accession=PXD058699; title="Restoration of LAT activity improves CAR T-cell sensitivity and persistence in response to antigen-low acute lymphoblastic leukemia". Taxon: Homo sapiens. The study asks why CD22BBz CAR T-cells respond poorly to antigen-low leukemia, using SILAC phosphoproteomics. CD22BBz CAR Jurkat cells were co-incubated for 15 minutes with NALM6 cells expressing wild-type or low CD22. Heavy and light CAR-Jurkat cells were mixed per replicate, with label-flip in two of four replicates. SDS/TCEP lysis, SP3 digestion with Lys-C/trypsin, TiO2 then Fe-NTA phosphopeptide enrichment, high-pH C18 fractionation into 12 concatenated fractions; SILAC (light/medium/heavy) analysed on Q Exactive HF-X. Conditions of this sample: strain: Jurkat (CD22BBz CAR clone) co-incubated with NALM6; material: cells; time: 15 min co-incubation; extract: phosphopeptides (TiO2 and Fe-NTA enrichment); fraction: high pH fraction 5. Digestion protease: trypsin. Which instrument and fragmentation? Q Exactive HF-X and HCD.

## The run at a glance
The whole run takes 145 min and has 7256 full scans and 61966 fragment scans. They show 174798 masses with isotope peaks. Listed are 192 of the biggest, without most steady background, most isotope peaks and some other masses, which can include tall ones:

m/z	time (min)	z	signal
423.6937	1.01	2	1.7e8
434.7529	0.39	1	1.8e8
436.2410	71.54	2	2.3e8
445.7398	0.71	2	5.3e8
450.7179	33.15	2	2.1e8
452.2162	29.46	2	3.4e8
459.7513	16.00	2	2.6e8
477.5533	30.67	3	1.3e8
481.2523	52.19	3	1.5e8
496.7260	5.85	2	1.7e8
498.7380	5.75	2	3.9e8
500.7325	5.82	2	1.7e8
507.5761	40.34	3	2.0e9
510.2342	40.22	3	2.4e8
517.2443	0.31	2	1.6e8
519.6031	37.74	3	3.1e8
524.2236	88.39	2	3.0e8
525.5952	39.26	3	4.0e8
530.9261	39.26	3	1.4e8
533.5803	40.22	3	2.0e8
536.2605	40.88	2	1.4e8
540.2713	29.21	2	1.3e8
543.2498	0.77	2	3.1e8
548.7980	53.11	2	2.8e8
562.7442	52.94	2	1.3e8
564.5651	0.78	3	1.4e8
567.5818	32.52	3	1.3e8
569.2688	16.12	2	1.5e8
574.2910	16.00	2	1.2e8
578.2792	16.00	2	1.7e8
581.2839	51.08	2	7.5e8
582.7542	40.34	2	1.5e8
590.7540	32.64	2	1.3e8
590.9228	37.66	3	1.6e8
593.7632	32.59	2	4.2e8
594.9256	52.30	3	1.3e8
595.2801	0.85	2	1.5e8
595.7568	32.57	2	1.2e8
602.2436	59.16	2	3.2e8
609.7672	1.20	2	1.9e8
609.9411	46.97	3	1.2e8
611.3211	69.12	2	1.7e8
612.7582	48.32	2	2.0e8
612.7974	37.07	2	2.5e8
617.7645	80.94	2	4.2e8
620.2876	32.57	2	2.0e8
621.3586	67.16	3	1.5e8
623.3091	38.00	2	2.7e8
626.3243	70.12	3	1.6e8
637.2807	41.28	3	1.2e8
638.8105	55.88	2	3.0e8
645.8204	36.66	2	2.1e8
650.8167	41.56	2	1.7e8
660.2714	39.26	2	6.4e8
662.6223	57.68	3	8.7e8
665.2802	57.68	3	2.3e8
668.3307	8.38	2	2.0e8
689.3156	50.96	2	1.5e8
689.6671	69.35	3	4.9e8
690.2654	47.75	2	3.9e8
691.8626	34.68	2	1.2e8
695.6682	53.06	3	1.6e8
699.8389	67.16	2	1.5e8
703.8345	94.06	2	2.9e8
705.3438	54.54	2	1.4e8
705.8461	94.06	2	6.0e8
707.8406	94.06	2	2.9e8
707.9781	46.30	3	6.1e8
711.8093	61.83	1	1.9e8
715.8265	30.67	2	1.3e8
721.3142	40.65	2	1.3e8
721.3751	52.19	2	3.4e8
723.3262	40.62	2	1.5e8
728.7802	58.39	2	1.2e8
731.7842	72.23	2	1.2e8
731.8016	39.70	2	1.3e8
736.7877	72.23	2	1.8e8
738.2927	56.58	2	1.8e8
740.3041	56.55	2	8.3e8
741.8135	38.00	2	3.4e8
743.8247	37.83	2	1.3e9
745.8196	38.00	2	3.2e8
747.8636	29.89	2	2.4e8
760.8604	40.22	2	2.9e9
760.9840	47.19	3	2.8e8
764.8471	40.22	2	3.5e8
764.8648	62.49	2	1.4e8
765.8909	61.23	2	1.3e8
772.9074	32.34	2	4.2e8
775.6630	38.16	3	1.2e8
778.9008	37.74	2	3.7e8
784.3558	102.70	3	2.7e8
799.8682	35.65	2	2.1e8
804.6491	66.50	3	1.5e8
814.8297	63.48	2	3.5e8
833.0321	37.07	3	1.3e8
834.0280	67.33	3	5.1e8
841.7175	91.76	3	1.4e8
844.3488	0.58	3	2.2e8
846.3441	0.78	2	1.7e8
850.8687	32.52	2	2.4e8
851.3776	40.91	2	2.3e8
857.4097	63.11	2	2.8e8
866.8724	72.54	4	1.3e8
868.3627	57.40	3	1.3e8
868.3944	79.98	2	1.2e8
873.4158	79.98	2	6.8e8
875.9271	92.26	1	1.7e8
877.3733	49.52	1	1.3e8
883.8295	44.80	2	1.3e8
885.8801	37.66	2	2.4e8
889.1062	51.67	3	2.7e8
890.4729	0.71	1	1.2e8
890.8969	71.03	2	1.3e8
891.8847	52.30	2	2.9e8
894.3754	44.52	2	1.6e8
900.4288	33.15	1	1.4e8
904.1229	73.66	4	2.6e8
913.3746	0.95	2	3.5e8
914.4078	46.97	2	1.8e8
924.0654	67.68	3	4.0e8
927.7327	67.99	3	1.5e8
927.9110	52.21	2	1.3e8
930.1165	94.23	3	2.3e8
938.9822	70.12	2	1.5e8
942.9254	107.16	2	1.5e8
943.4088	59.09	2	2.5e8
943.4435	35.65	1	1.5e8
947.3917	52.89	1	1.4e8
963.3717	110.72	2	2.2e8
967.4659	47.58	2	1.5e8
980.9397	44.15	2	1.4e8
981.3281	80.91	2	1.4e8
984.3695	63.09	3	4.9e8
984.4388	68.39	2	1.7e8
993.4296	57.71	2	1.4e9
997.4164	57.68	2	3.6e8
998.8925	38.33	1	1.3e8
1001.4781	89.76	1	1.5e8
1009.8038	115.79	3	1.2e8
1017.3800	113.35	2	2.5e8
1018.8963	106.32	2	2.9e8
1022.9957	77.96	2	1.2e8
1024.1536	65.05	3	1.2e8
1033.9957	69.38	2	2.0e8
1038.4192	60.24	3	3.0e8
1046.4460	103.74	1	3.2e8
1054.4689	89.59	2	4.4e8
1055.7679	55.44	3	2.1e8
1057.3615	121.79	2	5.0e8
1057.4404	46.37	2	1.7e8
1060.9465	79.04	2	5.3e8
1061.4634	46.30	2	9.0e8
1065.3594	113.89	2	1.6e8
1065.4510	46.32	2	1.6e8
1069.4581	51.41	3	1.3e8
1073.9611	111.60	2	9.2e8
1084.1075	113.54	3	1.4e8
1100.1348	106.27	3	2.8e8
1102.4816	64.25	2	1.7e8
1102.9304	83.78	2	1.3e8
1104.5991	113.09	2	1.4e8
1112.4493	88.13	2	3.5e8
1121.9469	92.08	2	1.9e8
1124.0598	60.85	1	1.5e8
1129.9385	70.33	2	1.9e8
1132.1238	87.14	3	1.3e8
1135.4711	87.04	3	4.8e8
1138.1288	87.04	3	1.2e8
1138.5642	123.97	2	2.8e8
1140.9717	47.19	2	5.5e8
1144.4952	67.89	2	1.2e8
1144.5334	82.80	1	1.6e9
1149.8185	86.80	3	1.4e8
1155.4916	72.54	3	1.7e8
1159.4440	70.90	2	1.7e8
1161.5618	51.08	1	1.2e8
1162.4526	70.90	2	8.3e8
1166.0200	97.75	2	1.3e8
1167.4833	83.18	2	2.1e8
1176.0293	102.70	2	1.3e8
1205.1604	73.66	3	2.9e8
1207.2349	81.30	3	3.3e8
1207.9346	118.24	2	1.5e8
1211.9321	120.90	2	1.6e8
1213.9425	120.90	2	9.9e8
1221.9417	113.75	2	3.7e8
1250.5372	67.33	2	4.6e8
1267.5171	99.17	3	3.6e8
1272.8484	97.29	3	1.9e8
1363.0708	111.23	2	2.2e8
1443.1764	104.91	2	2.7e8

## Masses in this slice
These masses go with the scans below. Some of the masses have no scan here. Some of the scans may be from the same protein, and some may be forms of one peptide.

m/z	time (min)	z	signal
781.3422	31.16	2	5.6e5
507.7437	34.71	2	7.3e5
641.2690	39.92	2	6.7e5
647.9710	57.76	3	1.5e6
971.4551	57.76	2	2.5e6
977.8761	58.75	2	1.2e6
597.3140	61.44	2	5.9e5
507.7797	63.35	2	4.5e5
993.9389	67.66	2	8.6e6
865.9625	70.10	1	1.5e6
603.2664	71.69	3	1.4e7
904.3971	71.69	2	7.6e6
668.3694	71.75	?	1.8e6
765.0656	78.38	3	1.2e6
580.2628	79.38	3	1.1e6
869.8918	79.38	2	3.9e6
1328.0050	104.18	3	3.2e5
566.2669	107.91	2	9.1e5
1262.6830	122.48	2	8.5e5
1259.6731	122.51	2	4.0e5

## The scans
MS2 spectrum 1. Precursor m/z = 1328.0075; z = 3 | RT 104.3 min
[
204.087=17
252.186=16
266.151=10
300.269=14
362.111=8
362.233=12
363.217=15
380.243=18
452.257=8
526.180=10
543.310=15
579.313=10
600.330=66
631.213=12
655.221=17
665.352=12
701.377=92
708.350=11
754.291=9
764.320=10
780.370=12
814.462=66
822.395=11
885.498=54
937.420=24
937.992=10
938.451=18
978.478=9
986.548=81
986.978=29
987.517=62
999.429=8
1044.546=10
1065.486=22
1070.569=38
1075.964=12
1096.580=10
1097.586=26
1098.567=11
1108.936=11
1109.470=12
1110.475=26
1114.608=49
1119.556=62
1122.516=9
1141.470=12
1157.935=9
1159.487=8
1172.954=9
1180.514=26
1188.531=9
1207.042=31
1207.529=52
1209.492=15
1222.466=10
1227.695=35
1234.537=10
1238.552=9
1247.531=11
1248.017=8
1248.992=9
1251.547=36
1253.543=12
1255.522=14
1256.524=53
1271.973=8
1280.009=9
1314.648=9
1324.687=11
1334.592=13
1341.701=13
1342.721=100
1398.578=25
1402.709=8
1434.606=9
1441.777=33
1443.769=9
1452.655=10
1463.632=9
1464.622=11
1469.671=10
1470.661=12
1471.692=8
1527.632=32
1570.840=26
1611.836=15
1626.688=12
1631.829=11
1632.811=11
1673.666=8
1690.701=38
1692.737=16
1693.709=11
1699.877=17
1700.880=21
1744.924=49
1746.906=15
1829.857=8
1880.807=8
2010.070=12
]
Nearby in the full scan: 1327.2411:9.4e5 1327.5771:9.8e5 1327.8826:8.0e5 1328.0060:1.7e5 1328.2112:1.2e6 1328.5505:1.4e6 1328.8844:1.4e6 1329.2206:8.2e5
Fragment ions: none made
Top candidate: unidentified

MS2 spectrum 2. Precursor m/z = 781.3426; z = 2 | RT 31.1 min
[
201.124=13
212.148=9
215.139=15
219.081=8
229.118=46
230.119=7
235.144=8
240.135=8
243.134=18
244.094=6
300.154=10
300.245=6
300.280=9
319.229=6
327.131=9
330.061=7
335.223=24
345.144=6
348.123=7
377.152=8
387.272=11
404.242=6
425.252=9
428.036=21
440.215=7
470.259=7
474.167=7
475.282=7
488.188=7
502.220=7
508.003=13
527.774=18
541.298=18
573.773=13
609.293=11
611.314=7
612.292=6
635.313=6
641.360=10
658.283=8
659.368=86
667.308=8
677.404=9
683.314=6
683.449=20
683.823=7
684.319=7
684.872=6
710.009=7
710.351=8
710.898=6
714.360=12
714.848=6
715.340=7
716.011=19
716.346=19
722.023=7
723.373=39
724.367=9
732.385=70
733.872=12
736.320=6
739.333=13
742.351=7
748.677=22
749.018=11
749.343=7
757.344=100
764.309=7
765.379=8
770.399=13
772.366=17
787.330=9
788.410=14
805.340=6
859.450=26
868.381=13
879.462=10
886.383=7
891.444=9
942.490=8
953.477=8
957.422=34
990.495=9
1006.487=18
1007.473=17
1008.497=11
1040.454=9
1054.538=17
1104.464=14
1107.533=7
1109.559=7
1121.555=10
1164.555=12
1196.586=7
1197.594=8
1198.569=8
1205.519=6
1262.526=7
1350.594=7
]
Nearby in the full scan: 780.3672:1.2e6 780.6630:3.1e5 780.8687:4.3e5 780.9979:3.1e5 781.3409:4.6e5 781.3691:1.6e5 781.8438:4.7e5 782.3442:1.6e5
Fragment ions: 757.34 = y7; 659.37 = y7-H3PO4; 229.12 = b2; 957.42 = y9; 859.45 = y9-H3PO4; 335.22 = y3; 1006.49 = y10-H3PO4; 788.41 = y8-H3PO4; 1104.46 = y10; 868.38 = y8-H2O; 201.12 = a2; 739.33 = y7-H2O; 1164.56 = y12-H3PO4; 300.15 = b3; 1040.45 = y10-CH4SO; 787.33 = b8-H2O; 658.28 = b7-H2O; 377.15 = internal AGTM(ox); 1262.53 = y12; 1107.53 = y11-H3PO4; 348.12 = internal M(ox)AE; 475.28 = y5-H3PO4; 886.38 = y8; 749.34 = precursor-CH4SO++; 502.22 = y4; 440.22 = b5-H2O; 244.09 = internal DAG; 805.34 = b8; 404.24 = y4-H3PO4
Top candidate: IDAGTM(ox)AEPSAS(ph)PSK(+4) (confidence 0.95)

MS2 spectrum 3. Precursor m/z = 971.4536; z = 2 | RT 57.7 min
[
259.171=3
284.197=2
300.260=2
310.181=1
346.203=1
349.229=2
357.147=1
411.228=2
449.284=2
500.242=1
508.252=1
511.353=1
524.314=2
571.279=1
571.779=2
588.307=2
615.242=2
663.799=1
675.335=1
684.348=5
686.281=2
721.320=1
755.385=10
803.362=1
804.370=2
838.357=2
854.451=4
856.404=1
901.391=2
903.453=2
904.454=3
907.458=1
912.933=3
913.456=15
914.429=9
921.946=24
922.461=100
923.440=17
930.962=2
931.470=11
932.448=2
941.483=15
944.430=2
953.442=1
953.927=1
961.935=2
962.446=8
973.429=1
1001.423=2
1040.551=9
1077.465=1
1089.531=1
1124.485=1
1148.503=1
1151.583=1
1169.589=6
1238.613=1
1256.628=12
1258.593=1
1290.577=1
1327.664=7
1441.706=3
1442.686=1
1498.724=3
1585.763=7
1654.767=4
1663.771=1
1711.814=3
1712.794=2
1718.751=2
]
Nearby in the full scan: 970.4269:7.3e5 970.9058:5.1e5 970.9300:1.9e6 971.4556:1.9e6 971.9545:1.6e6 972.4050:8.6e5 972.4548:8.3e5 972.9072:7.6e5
Fragment ions: 922.46 = precursor-H3PO4++; 941.48 = y8; 1256.63 = y11; 755.39 = y6; 1040.55 = y9; 962.45 = precursor-H2O++; 1585.76 = y15; 1327.66 = y12; 1169.59 = y10; 684.35 = y5; 854.45 = y7; 1654.77 = y16-H3PO4; 1498.72 = y14; 259.17 = b3-H3PO4; 1711.81 = y17-H3PO4; 1441.71 = y13; 411.23 = y3; 615.24 = b6; 588.31 = b7-H3PO4; 1001.42 = b10; 903.45 = b10-H3PO4; 686.28 = b7; 804.37 = b9-H3PO4; 524.31 = y4; 346.20 = b4-H3PO4; 310.18 = y2; 856.40 = y17-H3PO4++; 357.15 = b3; 973.43 = a10; 1238.61 = y11-H2O; 675.34 = b8-H3PO4; 1151.58 = y10-H2O
Top candidate: K(+4)GS(ph)SGNASEVSVAC(cam)LTER(+6) (confidence 0.98)

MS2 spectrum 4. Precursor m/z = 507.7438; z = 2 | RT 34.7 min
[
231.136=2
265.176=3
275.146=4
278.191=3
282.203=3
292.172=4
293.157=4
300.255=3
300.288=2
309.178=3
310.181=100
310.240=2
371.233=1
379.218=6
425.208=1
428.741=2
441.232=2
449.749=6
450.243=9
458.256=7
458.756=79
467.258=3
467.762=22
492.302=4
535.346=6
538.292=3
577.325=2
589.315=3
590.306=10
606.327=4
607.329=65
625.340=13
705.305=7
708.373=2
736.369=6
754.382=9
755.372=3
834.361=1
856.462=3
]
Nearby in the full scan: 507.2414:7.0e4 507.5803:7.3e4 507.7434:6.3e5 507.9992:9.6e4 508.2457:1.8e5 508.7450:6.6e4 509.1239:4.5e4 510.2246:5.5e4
Fragment ions: 310.18 = y2; 458.76 = precursor-H3PO4++; 607.33 = b5-H3PO4; 754.38 = y6-H3PO4; 705.31 = b5; 736.37 = b6-H3PO4; 379.22 = b3-H3PO4; 293.16 = y2-NH3; 292.17 = y2-H2O; 492.30 = b4-H3PO4; 538.29 = y4; 282.20 = a2; 425.21 = y3
Top candidate: R(+6)FS(ph)LDER(+6) (confidence 0.99)

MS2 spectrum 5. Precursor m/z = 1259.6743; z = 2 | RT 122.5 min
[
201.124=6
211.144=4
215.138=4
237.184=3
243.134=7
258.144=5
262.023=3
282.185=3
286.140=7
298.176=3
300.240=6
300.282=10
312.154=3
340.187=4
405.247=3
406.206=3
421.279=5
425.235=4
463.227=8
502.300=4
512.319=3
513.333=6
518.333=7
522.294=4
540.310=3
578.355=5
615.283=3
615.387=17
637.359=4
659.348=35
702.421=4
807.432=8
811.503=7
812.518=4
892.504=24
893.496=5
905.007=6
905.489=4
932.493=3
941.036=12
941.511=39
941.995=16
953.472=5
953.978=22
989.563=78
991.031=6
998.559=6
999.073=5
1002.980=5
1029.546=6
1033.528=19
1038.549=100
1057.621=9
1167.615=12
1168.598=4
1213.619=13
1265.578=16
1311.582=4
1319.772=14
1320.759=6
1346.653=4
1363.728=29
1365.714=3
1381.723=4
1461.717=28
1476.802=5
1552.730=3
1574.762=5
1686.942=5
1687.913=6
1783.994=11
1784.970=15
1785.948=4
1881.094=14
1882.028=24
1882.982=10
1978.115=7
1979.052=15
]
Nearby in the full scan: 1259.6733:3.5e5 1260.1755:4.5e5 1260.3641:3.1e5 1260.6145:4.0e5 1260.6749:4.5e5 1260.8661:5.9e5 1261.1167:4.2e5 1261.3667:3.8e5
Fragment ions: 1038.55 = y21++; 989.56 = y21-H3PO4++; 941.51 = y19++; 659.35 = y7; 1363.73 = y15-H3PO4; 1461.72 = y15; 892.50 = y19-H3PO4++; 615.39 = internal PPPPLL; 1265.58 = y13; 1979.05 = y20; 941.04 = y20-H3PO4++; 1167.62 = y13-H3PO4; 1783.99 = y19-H3PO4; 1057.62 = b10; 463.23 = y5; 1978.12 = y21-H3PO4; 243.13 = b2; 518.33 = internal PPPLL; 1029.55 = y21-H2O++; 201.12 = internal LS; 421.28 = internal PPLL; 1686.94 = y18-H3PO4; 1476.80 = y16-H3PO4; 637.36 = b6; 215.14 = a2; 522.29 = b5-H2O; 425.24 = b4-H2O; 211.14 = internal PL; 1346.65 = y14-H2O; 932.49 = y19-H2O++; 406.21 = y4; 540.31 = b5; 298.18 = internal LSP
Top candidate: LELSPPPPLLPVPVVSGS(ph)PVGSSGR (confidence 0.55); else LELSPPPPLLPVPVVS(ph)GSPVGSSGR (confidence 0.30)
Too few site-determining ions to place the modification firmly.

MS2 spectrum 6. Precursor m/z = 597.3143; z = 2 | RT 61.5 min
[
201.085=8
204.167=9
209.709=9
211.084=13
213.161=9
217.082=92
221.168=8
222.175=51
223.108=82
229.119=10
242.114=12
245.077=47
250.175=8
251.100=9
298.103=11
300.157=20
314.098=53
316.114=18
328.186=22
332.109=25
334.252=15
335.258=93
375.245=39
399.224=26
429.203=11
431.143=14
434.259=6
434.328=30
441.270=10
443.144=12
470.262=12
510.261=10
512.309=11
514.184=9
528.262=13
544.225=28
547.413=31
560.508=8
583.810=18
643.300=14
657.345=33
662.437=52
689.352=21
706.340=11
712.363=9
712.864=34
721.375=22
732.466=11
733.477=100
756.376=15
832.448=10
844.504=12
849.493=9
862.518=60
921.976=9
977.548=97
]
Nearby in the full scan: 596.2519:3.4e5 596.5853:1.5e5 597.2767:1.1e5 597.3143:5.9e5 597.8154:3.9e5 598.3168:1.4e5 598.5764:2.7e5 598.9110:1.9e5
Fragment ions: 733.48 = y7; 977.55 = y9; 335.26 = y3; 217.08 = b2; 862.52 = y8; 314.10 = b3-H2O; 662.44 = y6; 222.18 = y2; 245.08 = internal DE; 547.41 = y5; 434.33 = y4; 399.22 = internal ADLV; 332.11 = b3; 328.19 = internal DLV; 300.16 = internal ADL; 316.11 = internal DEA; 431.14 = internal DEAD; 443.14 = b4-H2O; 844.50 = y8-H2O; 298.10 = internal DEA-H2O; 441.27 = internal DLVL; 229.12 = internal DL; 213.16 = internal LV; 204.17 = y2-H2O
Top candidate: DTDEADLVLAK(+4) (confidence 0.99)

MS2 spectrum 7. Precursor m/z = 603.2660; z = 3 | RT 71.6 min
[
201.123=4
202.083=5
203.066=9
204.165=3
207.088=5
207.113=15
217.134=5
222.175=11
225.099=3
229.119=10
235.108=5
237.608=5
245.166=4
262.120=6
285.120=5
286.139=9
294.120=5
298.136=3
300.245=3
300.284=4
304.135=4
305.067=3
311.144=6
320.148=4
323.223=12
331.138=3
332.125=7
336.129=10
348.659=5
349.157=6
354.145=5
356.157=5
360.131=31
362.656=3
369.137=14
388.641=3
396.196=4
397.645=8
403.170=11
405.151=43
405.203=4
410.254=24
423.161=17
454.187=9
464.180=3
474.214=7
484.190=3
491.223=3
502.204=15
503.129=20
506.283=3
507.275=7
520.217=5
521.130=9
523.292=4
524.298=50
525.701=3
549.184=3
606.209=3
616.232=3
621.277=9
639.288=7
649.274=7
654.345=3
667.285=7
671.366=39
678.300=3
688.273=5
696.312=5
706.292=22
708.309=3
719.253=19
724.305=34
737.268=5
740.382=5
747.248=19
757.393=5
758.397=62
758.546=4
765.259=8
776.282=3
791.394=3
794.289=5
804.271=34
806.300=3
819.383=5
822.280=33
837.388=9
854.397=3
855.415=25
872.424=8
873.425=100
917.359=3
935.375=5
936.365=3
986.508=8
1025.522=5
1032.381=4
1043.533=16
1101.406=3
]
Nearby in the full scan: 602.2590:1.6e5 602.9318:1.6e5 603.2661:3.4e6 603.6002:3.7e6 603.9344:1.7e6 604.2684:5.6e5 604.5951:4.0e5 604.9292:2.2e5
Fragment ions: 873.43 = y8; 758.40 = y7; 524.30 = y5; 671.37 = y6; 724.31 = b7-H3PO4; 804.27 = b7-H2O; 822.28 = b7; 855.42 = y8-H2O; 410.25 = y4; 503.13 = b4-H2O; 747.25 = b6-H2O; 423.16 = b4-H3PO4; 1043.53 = y10; 207.11 = internal SF-CO; 323.22 = y3; 222.18 = y2; 336.13 = b3-H2O; 229.12 = internal LD; 837.39 = b8-H3PO4; 286.14 = internal GLD; 203.07 = internal DS; 765.26 = b6; 986.51 = y9; 507.28 = y5-NH3; 667.29 = b6-H3PO4; 262.12 = internal FN; 207.09 = internal SH-H2O; 202.08 = internal NS; 235.11 = internal SF; 520.22 = b5-H3PO4; 354.15 = b3; 737.27 = a6; 794.29 = a7; 1025.52 = y10-H2O; 740.38 = y7-H2O; 201.12 = internal LD-CO; 1032.38 = b9-H2O; 464.18 = internal DSFN; 204.17 = y2-H2O; 362.66 = b7-H3PO4++; 654.35 = y6-NH3; 525.70 = b9++; 225.10 = internal SH; 506.28 = y5-H2O; 305.07 = internal HS(ph); 549.18 = internal HS(ph)PF; 917.36 = b8-H2O
Top candidate: ESHS(ph)PFGLDSFNSTAK(+4) (confidence 0.90); else ES(ph)HSPFGLDSFNSTAK(+4) (confidence 0.10)
Too few site-determining ions to place the modification firmly.

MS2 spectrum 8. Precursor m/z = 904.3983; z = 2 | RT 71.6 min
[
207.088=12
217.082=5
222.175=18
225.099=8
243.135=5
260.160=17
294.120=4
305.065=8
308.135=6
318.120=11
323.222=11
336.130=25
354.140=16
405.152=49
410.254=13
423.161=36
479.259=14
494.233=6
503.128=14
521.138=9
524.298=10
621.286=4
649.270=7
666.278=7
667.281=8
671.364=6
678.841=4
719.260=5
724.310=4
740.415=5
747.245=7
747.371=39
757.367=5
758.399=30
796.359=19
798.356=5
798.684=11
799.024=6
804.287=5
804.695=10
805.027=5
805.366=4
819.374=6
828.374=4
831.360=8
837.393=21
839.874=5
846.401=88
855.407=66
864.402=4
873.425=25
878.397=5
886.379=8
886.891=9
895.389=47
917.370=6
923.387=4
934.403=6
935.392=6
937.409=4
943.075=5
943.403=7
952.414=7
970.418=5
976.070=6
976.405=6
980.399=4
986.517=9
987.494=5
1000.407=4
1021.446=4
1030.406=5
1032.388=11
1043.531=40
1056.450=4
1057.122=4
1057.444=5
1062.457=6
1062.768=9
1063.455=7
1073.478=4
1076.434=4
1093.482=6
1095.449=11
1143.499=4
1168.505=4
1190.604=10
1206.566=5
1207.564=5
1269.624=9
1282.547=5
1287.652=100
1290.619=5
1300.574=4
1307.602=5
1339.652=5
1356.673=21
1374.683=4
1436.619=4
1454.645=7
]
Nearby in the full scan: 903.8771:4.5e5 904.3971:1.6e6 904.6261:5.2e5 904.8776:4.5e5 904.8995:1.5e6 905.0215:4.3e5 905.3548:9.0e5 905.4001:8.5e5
Same neutral mass as scan 7, in a different charge state and at about the same time. Shared peaks include scan 7's y3, y4, y5, y6, y7, y8, y9 and y10.
Fragment ions: 1287.65 = y12; 855.41 = precursor-H3PO4++; 895.39 = precursor-H2O++; 1043.53 = y10; 747.37 = y14-H3PO4++; 423.16 = b4-H3PO4; 758.40 = y7; 336.13 = b3-H2O; 873.43 = y8; 1356.67 = y13-H3PO4; 837.39 = b8-H3PO4; 796.36 = y14++; 222.18 = y2; 354.14 = b3; 503.13 = b4-H2O; 410.25 = y4; 207.09 = internal SH-H2O; 323.22 = y3; 1032.39 = b9-H2O; 524.30 = y5; 1190.60 = y11; 986.52 = y9; 521.14 = b4; 225.10 = internal SH; 667.28 = b6-H3PO4; 831.36 = y15-NH3++; 305.07 = internal HS(ph); 952.41 = b9-H3PO4; 747.25 = b6-H2O; 1454.65 = y13; 671.36 = y6; 839.87 = y15++; 217.08 = b2; 678.84 = y13-H3PO4++; 724.31 = b7-H3PO4
Top candidate: ESHS(ph)PFGLDSFNSTAK(+4) (confidence 0.99)

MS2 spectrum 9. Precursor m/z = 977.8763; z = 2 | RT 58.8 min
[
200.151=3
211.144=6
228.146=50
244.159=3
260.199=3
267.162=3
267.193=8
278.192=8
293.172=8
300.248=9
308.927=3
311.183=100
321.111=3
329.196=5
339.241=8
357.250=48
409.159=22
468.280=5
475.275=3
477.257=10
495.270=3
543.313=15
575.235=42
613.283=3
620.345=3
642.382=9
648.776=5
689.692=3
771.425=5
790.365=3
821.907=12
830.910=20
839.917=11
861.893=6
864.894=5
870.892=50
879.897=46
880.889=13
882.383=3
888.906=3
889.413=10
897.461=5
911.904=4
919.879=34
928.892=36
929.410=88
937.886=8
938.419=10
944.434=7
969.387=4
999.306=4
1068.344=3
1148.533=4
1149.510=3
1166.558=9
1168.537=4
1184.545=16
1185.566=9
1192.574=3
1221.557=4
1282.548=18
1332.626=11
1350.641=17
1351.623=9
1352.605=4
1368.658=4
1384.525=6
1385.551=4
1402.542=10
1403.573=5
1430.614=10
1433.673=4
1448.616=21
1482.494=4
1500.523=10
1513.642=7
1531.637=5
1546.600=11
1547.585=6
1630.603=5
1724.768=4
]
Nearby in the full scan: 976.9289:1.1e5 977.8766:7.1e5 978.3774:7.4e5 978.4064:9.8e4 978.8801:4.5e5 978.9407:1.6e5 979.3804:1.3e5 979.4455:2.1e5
Fragment ions: 311.18 = b3-H3PO4; 228.15 = b2; 357.25 = y3; 575.24 = b5-H3PO4; 928.89 = precursor-H3PO4++; 409.16 = b3; 1448.62 = y13-H3PO4; 1282.55 = y11; 543.31 = y5; 1546.60 = y13; 938.42 = y8; 1500.52 = b13-H3PO4; 642.38 = y6; 339.24 = y3-H2O; 211.14 = internal PI; 468.28 = y4-H2O; 771.43 = y7; 999.31 = b8-H2O; 200.15 = a2; 260.20 = y2
Top candidate: RAT(ph)PS(ph)PC(cam)SS(ph)EVGEPIK (confidence 0.70); else RAT(ph)PS(ph)PC(cam)S(ph)SEVGEPIK (confidence 0.25)
Too few site-determining ions to place the modification firmly.

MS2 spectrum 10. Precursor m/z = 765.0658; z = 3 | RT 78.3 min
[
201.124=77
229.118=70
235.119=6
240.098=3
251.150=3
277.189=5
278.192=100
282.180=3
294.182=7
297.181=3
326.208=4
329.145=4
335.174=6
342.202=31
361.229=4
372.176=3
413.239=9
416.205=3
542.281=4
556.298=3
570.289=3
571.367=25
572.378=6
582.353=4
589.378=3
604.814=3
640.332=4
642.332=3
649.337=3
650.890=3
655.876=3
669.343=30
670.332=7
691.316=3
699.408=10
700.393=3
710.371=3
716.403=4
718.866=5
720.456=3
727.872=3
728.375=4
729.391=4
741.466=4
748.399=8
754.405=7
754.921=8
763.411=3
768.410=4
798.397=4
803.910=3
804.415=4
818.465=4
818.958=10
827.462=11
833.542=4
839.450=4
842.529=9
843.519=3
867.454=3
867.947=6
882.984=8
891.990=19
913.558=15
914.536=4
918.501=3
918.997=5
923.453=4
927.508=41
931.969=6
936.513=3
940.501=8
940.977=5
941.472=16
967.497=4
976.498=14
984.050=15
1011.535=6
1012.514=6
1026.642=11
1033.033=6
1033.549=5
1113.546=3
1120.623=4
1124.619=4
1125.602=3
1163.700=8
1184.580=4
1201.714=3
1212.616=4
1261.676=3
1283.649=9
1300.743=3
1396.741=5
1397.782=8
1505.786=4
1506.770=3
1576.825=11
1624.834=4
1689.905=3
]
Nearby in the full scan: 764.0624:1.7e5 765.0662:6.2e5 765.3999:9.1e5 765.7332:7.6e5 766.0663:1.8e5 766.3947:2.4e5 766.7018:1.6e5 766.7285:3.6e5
Fragment ions: 278.19 = y2; 201.12 = a2; 229.12 = b2; 927.51 = y17-H3PO4++; 342.20 = b3; 669.34 = y5; 571.37 = y5-H3PO4; 891.99 = y16-H3PO4++; 913.56 = y9-H3PO4; 984.05 = y18-H3PO4++; 976.50 = y17++; 1026.64 = y10-H3PO4; 827.46 = y15-H3PO4++; 699.41 = y13-H3PO4++; 413.24 = b4; 748.40 = y13++; 940.50 = y8; 1163.70 = y11-H3PO4; 235.12 = internal PH; 867.95 = y15-NH3++; 931.97 = y16-H2O++; 335.17 = y5++; 1011.54 = y9; 1033.03 = y18++; 718.87 = b13-H2O++; 940.98 = y16++; 768.41 = y6; 839.45 = y7; 542.28 = b5; 329.15 = internal AEQ; 741.47 = y7-H3PO4; 728.38 = b13++ iso1; 967.50 = y17-H2O++; 804.42 = b15-NH3++; 582.35 = y11-H3PO4++; 798.40 = b7; 361.23 = y3-H3PO4; 1124.62 = y10; 1624.83 = b15; 867.45 = y15-H2O++; 727.87 = b13++; 1261.68 = y11; 556.30 = internal PHHLA; 650.89 = y12-H3PO4++; 251.15 = internal HL; 372.18 = internal PHH
Top candidate: DLLAEQQPHHLATAVPLT(ph)PR(+6) (confidence 0.99)

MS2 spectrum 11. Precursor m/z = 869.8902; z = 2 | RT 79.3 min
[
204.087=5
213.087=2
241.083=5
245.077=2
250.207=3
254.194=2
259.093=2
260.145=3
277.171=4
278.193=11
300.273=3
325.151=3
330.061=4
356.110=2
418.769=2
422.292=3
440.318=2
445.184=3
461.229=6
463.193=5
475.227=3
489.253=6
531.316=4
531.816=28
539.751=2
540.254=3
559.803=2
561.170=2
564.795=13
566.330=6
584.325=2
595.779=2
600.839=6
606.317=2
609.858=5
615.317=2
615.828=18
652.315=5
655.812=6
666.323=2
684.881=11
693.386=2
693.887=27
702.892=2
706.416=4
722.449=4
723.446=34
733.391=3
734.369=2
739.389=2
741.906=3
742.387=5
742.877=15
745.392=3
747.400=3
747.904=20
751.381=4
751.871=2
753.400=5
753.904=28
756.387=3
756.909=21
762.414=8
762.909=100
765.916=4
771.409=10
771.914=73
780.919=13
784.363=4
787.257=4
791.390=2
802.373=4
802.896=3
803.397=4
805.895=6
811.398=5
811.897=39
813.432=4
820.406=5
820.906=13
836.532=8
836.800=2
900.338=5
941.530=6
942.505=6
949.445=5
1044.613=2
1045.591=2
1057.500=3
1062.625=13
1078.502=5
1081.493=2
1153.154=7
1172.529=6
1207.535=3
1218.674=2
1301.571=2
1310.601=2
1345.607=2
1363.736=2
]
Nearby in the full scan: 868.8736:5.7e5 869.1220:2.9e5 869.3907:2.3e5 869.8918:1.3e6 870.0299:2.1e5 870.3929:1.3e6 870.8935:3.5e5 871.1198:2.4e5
Fragment ions: 723.45 = y5; 531.82 = y8++; 693.89 = y12-H3PO4++; 742.88 = y12++; 820.91 = precursor-H3PO4++; 1062.63 = y8; 278.19 = y2; 836.53 = y6; 566.33 = y9-H3PO4++; 706.42 = y5-NH3; 325.15 = b4-H3PO4; 615.32 = y9++; 734.37 = y12-NH3++; 1044.61 = y8-H2O; 1045.59 = y8-NH3; 606.32 = y9-H2O++; 440.32 = y3; 1218.67 = y10-H3PO4
Top candidate: SS(ph)PASS(ph)PELPWR(+6)PR(+6) (confidence 0.90); else S(ph)SPASS(ph)PELPWR(+6)PR(+6) (confidence 0.10)
Too few site-determining ions to place the modification firmly.

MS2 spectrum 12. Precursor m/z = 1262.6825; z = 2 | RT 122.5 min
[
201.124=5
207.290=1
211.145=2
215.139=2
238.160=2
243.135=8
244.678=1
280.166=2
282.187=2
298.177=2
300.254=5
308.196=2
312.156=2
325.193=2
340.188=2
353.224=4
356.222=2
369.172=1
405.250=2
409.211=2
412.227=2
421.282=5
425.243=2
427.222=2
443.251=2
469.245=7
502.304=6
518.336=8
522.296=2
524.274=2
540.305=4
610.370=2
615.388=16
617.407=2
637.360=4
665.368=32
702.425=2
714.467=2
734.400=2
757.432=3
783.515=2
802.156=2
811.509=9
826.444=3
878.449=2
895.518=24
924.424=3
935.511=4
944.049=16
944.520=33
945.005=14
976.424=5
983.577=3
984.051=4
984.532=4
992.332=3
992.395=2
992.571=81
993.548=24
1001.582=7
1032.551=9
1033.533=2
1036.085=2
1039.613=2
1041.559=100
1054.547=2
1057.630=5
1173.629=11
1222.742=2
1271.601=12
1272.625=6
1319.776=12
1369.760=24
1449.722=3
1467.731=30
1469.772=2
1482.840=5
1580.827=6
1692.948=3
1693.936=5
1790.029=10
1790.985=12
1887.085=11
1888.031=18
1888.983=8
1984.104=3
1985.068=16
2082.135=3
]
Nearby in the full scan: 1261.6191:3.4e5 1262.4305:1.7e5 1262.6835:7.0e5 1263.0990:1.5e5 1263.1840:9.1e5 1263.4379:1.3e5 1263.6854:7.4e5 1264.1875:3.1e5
Fragment ions: 1041.56 = y21++; 992.57 = y21-H3PO4++; 944.52 = y19++; 665.37 = y7; 1467.73 = y15; 895.52 = y19-H3PO4++; 1369.76 = y15-H3PO4; 1888.03 = y19; 615.39 = internal PPPPLL; 944.05 = y20-H3PO4++; 1985.07 = y20; 1790.99 = y18; 1271.60 = y13; 1887.09 = y20-H3PO4; 1173.63 = y13-H3PO4; 1790.03 = y19-H3PO4; 1032.55 = y21-H2O++; 518.34 = internal PPPLL; 243.14 = b2; 469.25 = y5; 502.30 = internal PPPPL; 1580.83 = y16; 421.28 = internal PPLL; 1482.84 = y16-H3PO4; 201.12 = internal LS; 1057.63 = b10; 976.42 = y10; 637.36 = b6; 935.51 = y19-H2O++; 540.31 = b5; 984.53 = y20-NH3++; 1984.10 = y21-H3PO4; 1692.95 = y18-H3PO4; 2082.14 = y21; 1449.72 = y15-H2O; 1039.61 = b10-H2O; 427.22 = internal ELSP; 211.15 = internal PL; 308.20 = internal PPL; 734.40 = b7; 443.25 = b4; 425.24 = b4-H2O; 298.18 = internal LSP; 412.23 = y4; 522.30 = b5-H2O; 238.16 = y2; 617.41 = internal PPLLPV; 878.45 = y10-H3PO4; 1036.09 = y22-H3PO4++; 356.22 = b3; 405.25 = internal PPPL; 215.14 = a2; 280.17 = internal LSP-H2O; 325.19 = y3
Top candidate: LELSPPPPLLPVPVVSGS(ph)PVGSSGR(+6) (confidence 0.80); else LELSPPPPLLPVPVVS(ph)GSPVGSSGR(+6) (confidence 0.20)
Too few site-determining ions to place the modification firmly.

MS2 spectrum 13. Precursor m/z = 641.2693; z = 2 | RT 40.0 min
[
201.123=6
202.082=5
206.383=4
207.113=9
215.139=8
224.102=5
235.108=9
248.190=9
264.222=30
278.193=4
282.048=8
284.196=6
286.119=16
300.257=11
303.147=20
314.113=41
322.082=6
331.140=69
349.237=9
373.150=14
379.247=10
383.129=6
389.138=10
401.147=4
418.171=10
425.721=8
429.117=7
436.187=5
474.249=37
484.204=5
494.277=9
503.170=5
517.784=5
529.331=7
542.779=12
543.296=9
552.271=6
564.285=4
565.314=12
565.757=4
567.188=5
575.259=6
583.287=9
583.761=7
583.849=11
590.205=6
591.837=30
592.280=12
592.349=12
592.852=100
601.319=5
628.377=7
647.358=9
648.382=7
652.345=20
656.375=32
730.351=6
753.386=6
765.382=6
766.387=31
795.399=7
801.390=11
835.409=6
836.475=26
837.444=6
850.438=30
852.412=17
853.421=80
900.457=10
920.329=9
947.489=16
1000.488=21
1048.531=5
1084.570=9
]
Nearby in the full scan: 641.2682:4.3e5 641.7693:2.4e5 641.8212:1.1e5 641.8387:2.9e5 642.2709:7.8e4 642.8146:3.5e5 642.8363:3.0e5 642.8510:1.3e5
Fragment ions: 853.42 = y8; 331.14 = b3-H3PO4; 766.39 = y7; 264.22 = y2; 1000.49 = y9; 652.35 = y6; 592.28 = precursor-H3PO4++; 565.31 = y5; 379.25 = y3; 418.17 = b4-H3PO4; 494.28 = y4; 282.05 = b2; 429.12 = b3; 835.41 = y8-H2O
Top candidate: S(ph)NFSNSADDIK(+4) (confidence 0.99)

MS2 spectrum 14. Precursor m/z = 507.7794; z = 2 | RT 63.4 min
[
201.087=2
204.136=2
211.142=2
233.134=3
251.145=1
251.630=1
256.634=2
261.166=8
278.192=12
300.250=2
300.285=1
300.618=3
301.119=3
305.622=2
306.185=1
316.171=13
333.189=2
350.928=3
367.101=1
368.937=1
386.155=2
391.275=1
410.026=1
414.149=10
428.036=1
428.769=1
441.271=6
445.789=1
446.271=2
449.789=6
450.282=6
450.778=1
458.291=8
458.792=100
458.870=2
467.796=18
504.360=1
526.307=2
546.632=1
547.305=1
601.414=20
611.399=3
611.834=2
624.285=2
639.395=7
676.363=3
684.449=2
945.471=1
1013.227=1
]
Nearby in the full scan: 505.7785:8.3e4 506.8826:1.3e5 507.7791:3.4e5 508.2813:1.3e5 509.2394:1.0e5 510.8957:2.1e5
Fragment ions: none made
Top candidate: no reliable match

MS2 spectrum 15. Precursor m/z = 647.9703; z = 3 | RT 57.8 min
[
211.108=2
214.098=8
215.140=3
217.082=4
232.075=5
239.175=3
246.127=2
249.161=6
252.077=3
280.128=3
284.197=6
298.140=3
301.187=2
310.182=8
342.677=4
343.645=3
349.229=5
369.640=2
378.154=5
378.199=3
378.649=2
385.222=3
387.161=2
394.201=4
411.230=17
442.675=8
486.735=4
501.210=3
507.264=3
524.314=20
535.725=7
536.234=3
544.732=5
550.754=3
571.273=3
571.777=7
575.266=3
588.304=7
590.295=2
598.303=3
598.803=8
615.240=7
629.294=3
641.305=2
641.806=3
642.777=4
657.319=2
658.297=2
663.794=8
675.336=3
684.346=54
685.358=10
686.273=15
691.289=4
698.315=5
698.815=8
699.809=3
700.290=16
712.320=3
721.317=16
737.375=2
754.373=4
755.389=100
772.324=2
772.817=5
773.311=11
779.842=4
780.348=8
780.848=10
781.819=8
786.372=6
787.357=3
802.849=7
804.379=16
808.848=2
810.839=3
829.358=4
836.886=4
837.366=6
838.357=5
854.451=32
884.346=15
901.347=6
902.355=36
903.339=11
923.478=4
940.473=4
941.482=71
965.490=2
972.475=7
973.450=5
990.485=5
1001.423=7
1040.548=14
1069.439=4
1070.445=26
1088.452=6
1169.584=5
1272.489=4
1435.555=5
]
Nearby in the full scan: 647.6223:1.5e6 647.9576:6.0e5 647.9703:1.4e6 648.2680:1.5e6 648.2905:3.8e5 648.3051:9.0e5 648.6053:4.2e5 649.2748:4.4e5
Same neutral mass as scan 3, in a different charge state and at about the same time. Recurring here: scan 3's y3, y4, y5, y6, y7, y8, y9 and y10.
Fragment ions: 755.39 = y6; 941.48 = y8; 684.35 = y5; 902.36 = b9; 854.45 = y7; 1070.45 = b11-H2O; 524.31 = y4; 411.23 = y3; 804.38 = b9-H3PO4; 686.27 = b7; 884.35 = b9-H2O; 1040.55 = y9; 773.31 = b8; 442.68 = b9-H2O++; 310.18 = y2; 615.24 = b6; 1001.42 = b10; 588.30 = b7-H3PO4; 535.73 = b11-H2O++; 1088.45 = b11; 544.73 = b11++; 232.08 = internal AC(cam); 1169.58 = y10; 378.15 = b8-H2O++; 990.49 = b11-H3PO4; 217.08 = internal SE; 342.68 = y5++; 923.48 = y8-H2O; 394.20 = y3-NH3; 343.65 = b7++; 378.20 = y6++; 215.14 = internal LT; 675.34 = b8-H3PO4; 387.16 = b8++; 378.65 = b8-NH3++; 737.38 = y6-H2O
Top candidate: K(+4)GS(ph)SGNASEVSVAC(cam)LTER(+6) (confidence 0.50); else K(+4)GSS(ph)GNASEVSVAC(cam)LTER(+6) (confidence 0.45)
Too few site-determining ions to place the modification firmly.

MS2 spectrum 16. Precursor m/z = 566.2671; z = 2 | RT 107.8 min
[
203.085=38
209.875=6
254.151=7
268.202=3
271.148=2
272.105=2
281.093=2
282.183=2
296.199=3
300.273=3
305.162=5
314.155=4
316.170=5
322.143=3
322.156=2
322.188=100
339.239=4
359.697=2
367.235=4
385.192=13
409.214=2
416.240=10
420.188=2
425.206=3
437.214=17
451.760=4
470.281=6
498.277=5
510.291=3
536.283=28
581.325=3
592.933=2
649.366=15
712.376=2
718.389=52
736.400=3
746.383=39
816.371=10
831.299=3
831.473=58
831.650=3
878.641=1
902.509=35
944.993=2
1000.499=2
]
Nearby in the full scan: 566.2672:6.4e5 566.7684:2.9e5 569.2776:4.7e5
Fragment ions: 322.19 = y2; 831.47 = y7-H3PO4; 718.39 = y6-H3PO4; 203.09 = b2; 902.51 = y8-H3PO4; 536.28 = y4; 437.21 = y3; 649.37 = y5; 385.19 = b4-H3PO4; 816.37 = y6; 416.24 = y7-H3PO4++; 316.17 = b3; 498.28 = b5-H3PO4; 305.16 = y2-NH3; 451.76 = y8-H3PO4++; 359.70 = y6-H3PO4++; 420.19 = y3-NH3; 1000.50 = y8; 712.38 = b7-H3PO4
Top candidate: MALS(ph)IVDFR (confidence 0.99)

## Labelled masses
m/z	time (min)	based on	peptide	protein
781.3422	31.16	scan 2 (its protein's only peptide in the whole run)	IDAGTM(ox)AEPSAS(ph)PSK(+4)	C9orf40 (rests on one peptide)
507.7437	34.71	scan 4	R(+6)FS(ph)LDER(+6)	KDM3B
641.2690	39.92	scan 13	S(ph)NFSNSADDIK(+4)	CBX5
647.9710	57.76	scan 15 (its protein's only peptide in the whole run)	K(+4)GS(ph)SGNASEVSVAC(cam)LTER(+6) (site uncertain)	SPECC1L (rests on one peptide)
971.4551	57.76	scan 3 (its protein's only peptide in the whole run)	K(+4)GS(ph)SGNASEVSVAC(cam)LTER(+6)	SPECC1L (rests on one peptide)
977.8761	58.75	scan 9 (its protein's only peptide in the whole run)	RAT(ph)PS(ph)PC(cam)SS(ph)EVGEPIK (site uncertain)	TSHZ3 (rests on one peptide)
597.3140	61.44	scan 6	DTDEADLVLAK(+4)	CBX5
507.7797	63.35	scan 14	no label	-
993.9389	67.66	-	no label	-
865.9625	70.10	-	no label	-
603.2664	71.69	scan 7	ESHS(ph)PFGLDSFNSTAK(+4) (site uncertain)	KDM3B
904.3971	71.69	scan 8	ESHS(ph)PFGLDSFNSTAK(+4)	KDM3B
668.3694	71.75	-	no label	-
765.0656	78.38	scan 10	DLLAEQQPHHLATAVPLT(ph)PR(+6)	EEPD1
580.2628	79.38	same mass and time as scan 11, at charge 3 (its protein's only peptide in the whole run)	SS(ph)PASS(ph)PELPWR(+6)PR(+6) (site uncertain)	FAM53C (rests on one peptide)
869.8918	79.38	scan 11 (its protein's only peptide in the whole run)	SS(ph)PASS(ph)PELPWR(+6)PR(+6) (site uncertain)	FAM53C (rests on one peptide)
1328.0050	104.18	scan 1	no label	-
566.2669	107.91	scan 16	MALS(ph)IVDFR	EEPD1
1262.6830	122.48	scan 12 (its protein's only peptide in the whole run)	LELSPPPPLLPVPVVSGS(ph)PVGSSGR(+6) (site uncertain)	SLC35B1 (rests on one peptide)
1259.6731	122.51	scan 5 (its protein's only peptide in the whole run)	LELSPPPPLLPVPVVSGS(ph)PVGSSGR (site uncertain)	SLC35B1 (rests on one peptide)

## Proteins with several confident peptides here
- Scans 4, 7 and 8: 2 peptides of Lysine-specific demethylase 3B (KDM3B, Q7LBC6). These scans cover residues 796-802 and 1250-1265 of its 1761 residues.
- Scans 6 and 13: 2 peptides of Chromobox protein homolog 5 (CBX5, P45973). These scans cover residues 92-102 and 144-154 of its 191 residues.
- Scans 10 and 16: 2 peptides of Endonuclease/exonuclease/phosphatase family domain-containing protein 1 (EEPD1, Q7L9B9). These scans cover residues 117-136 and 157-165 of its 569 residues.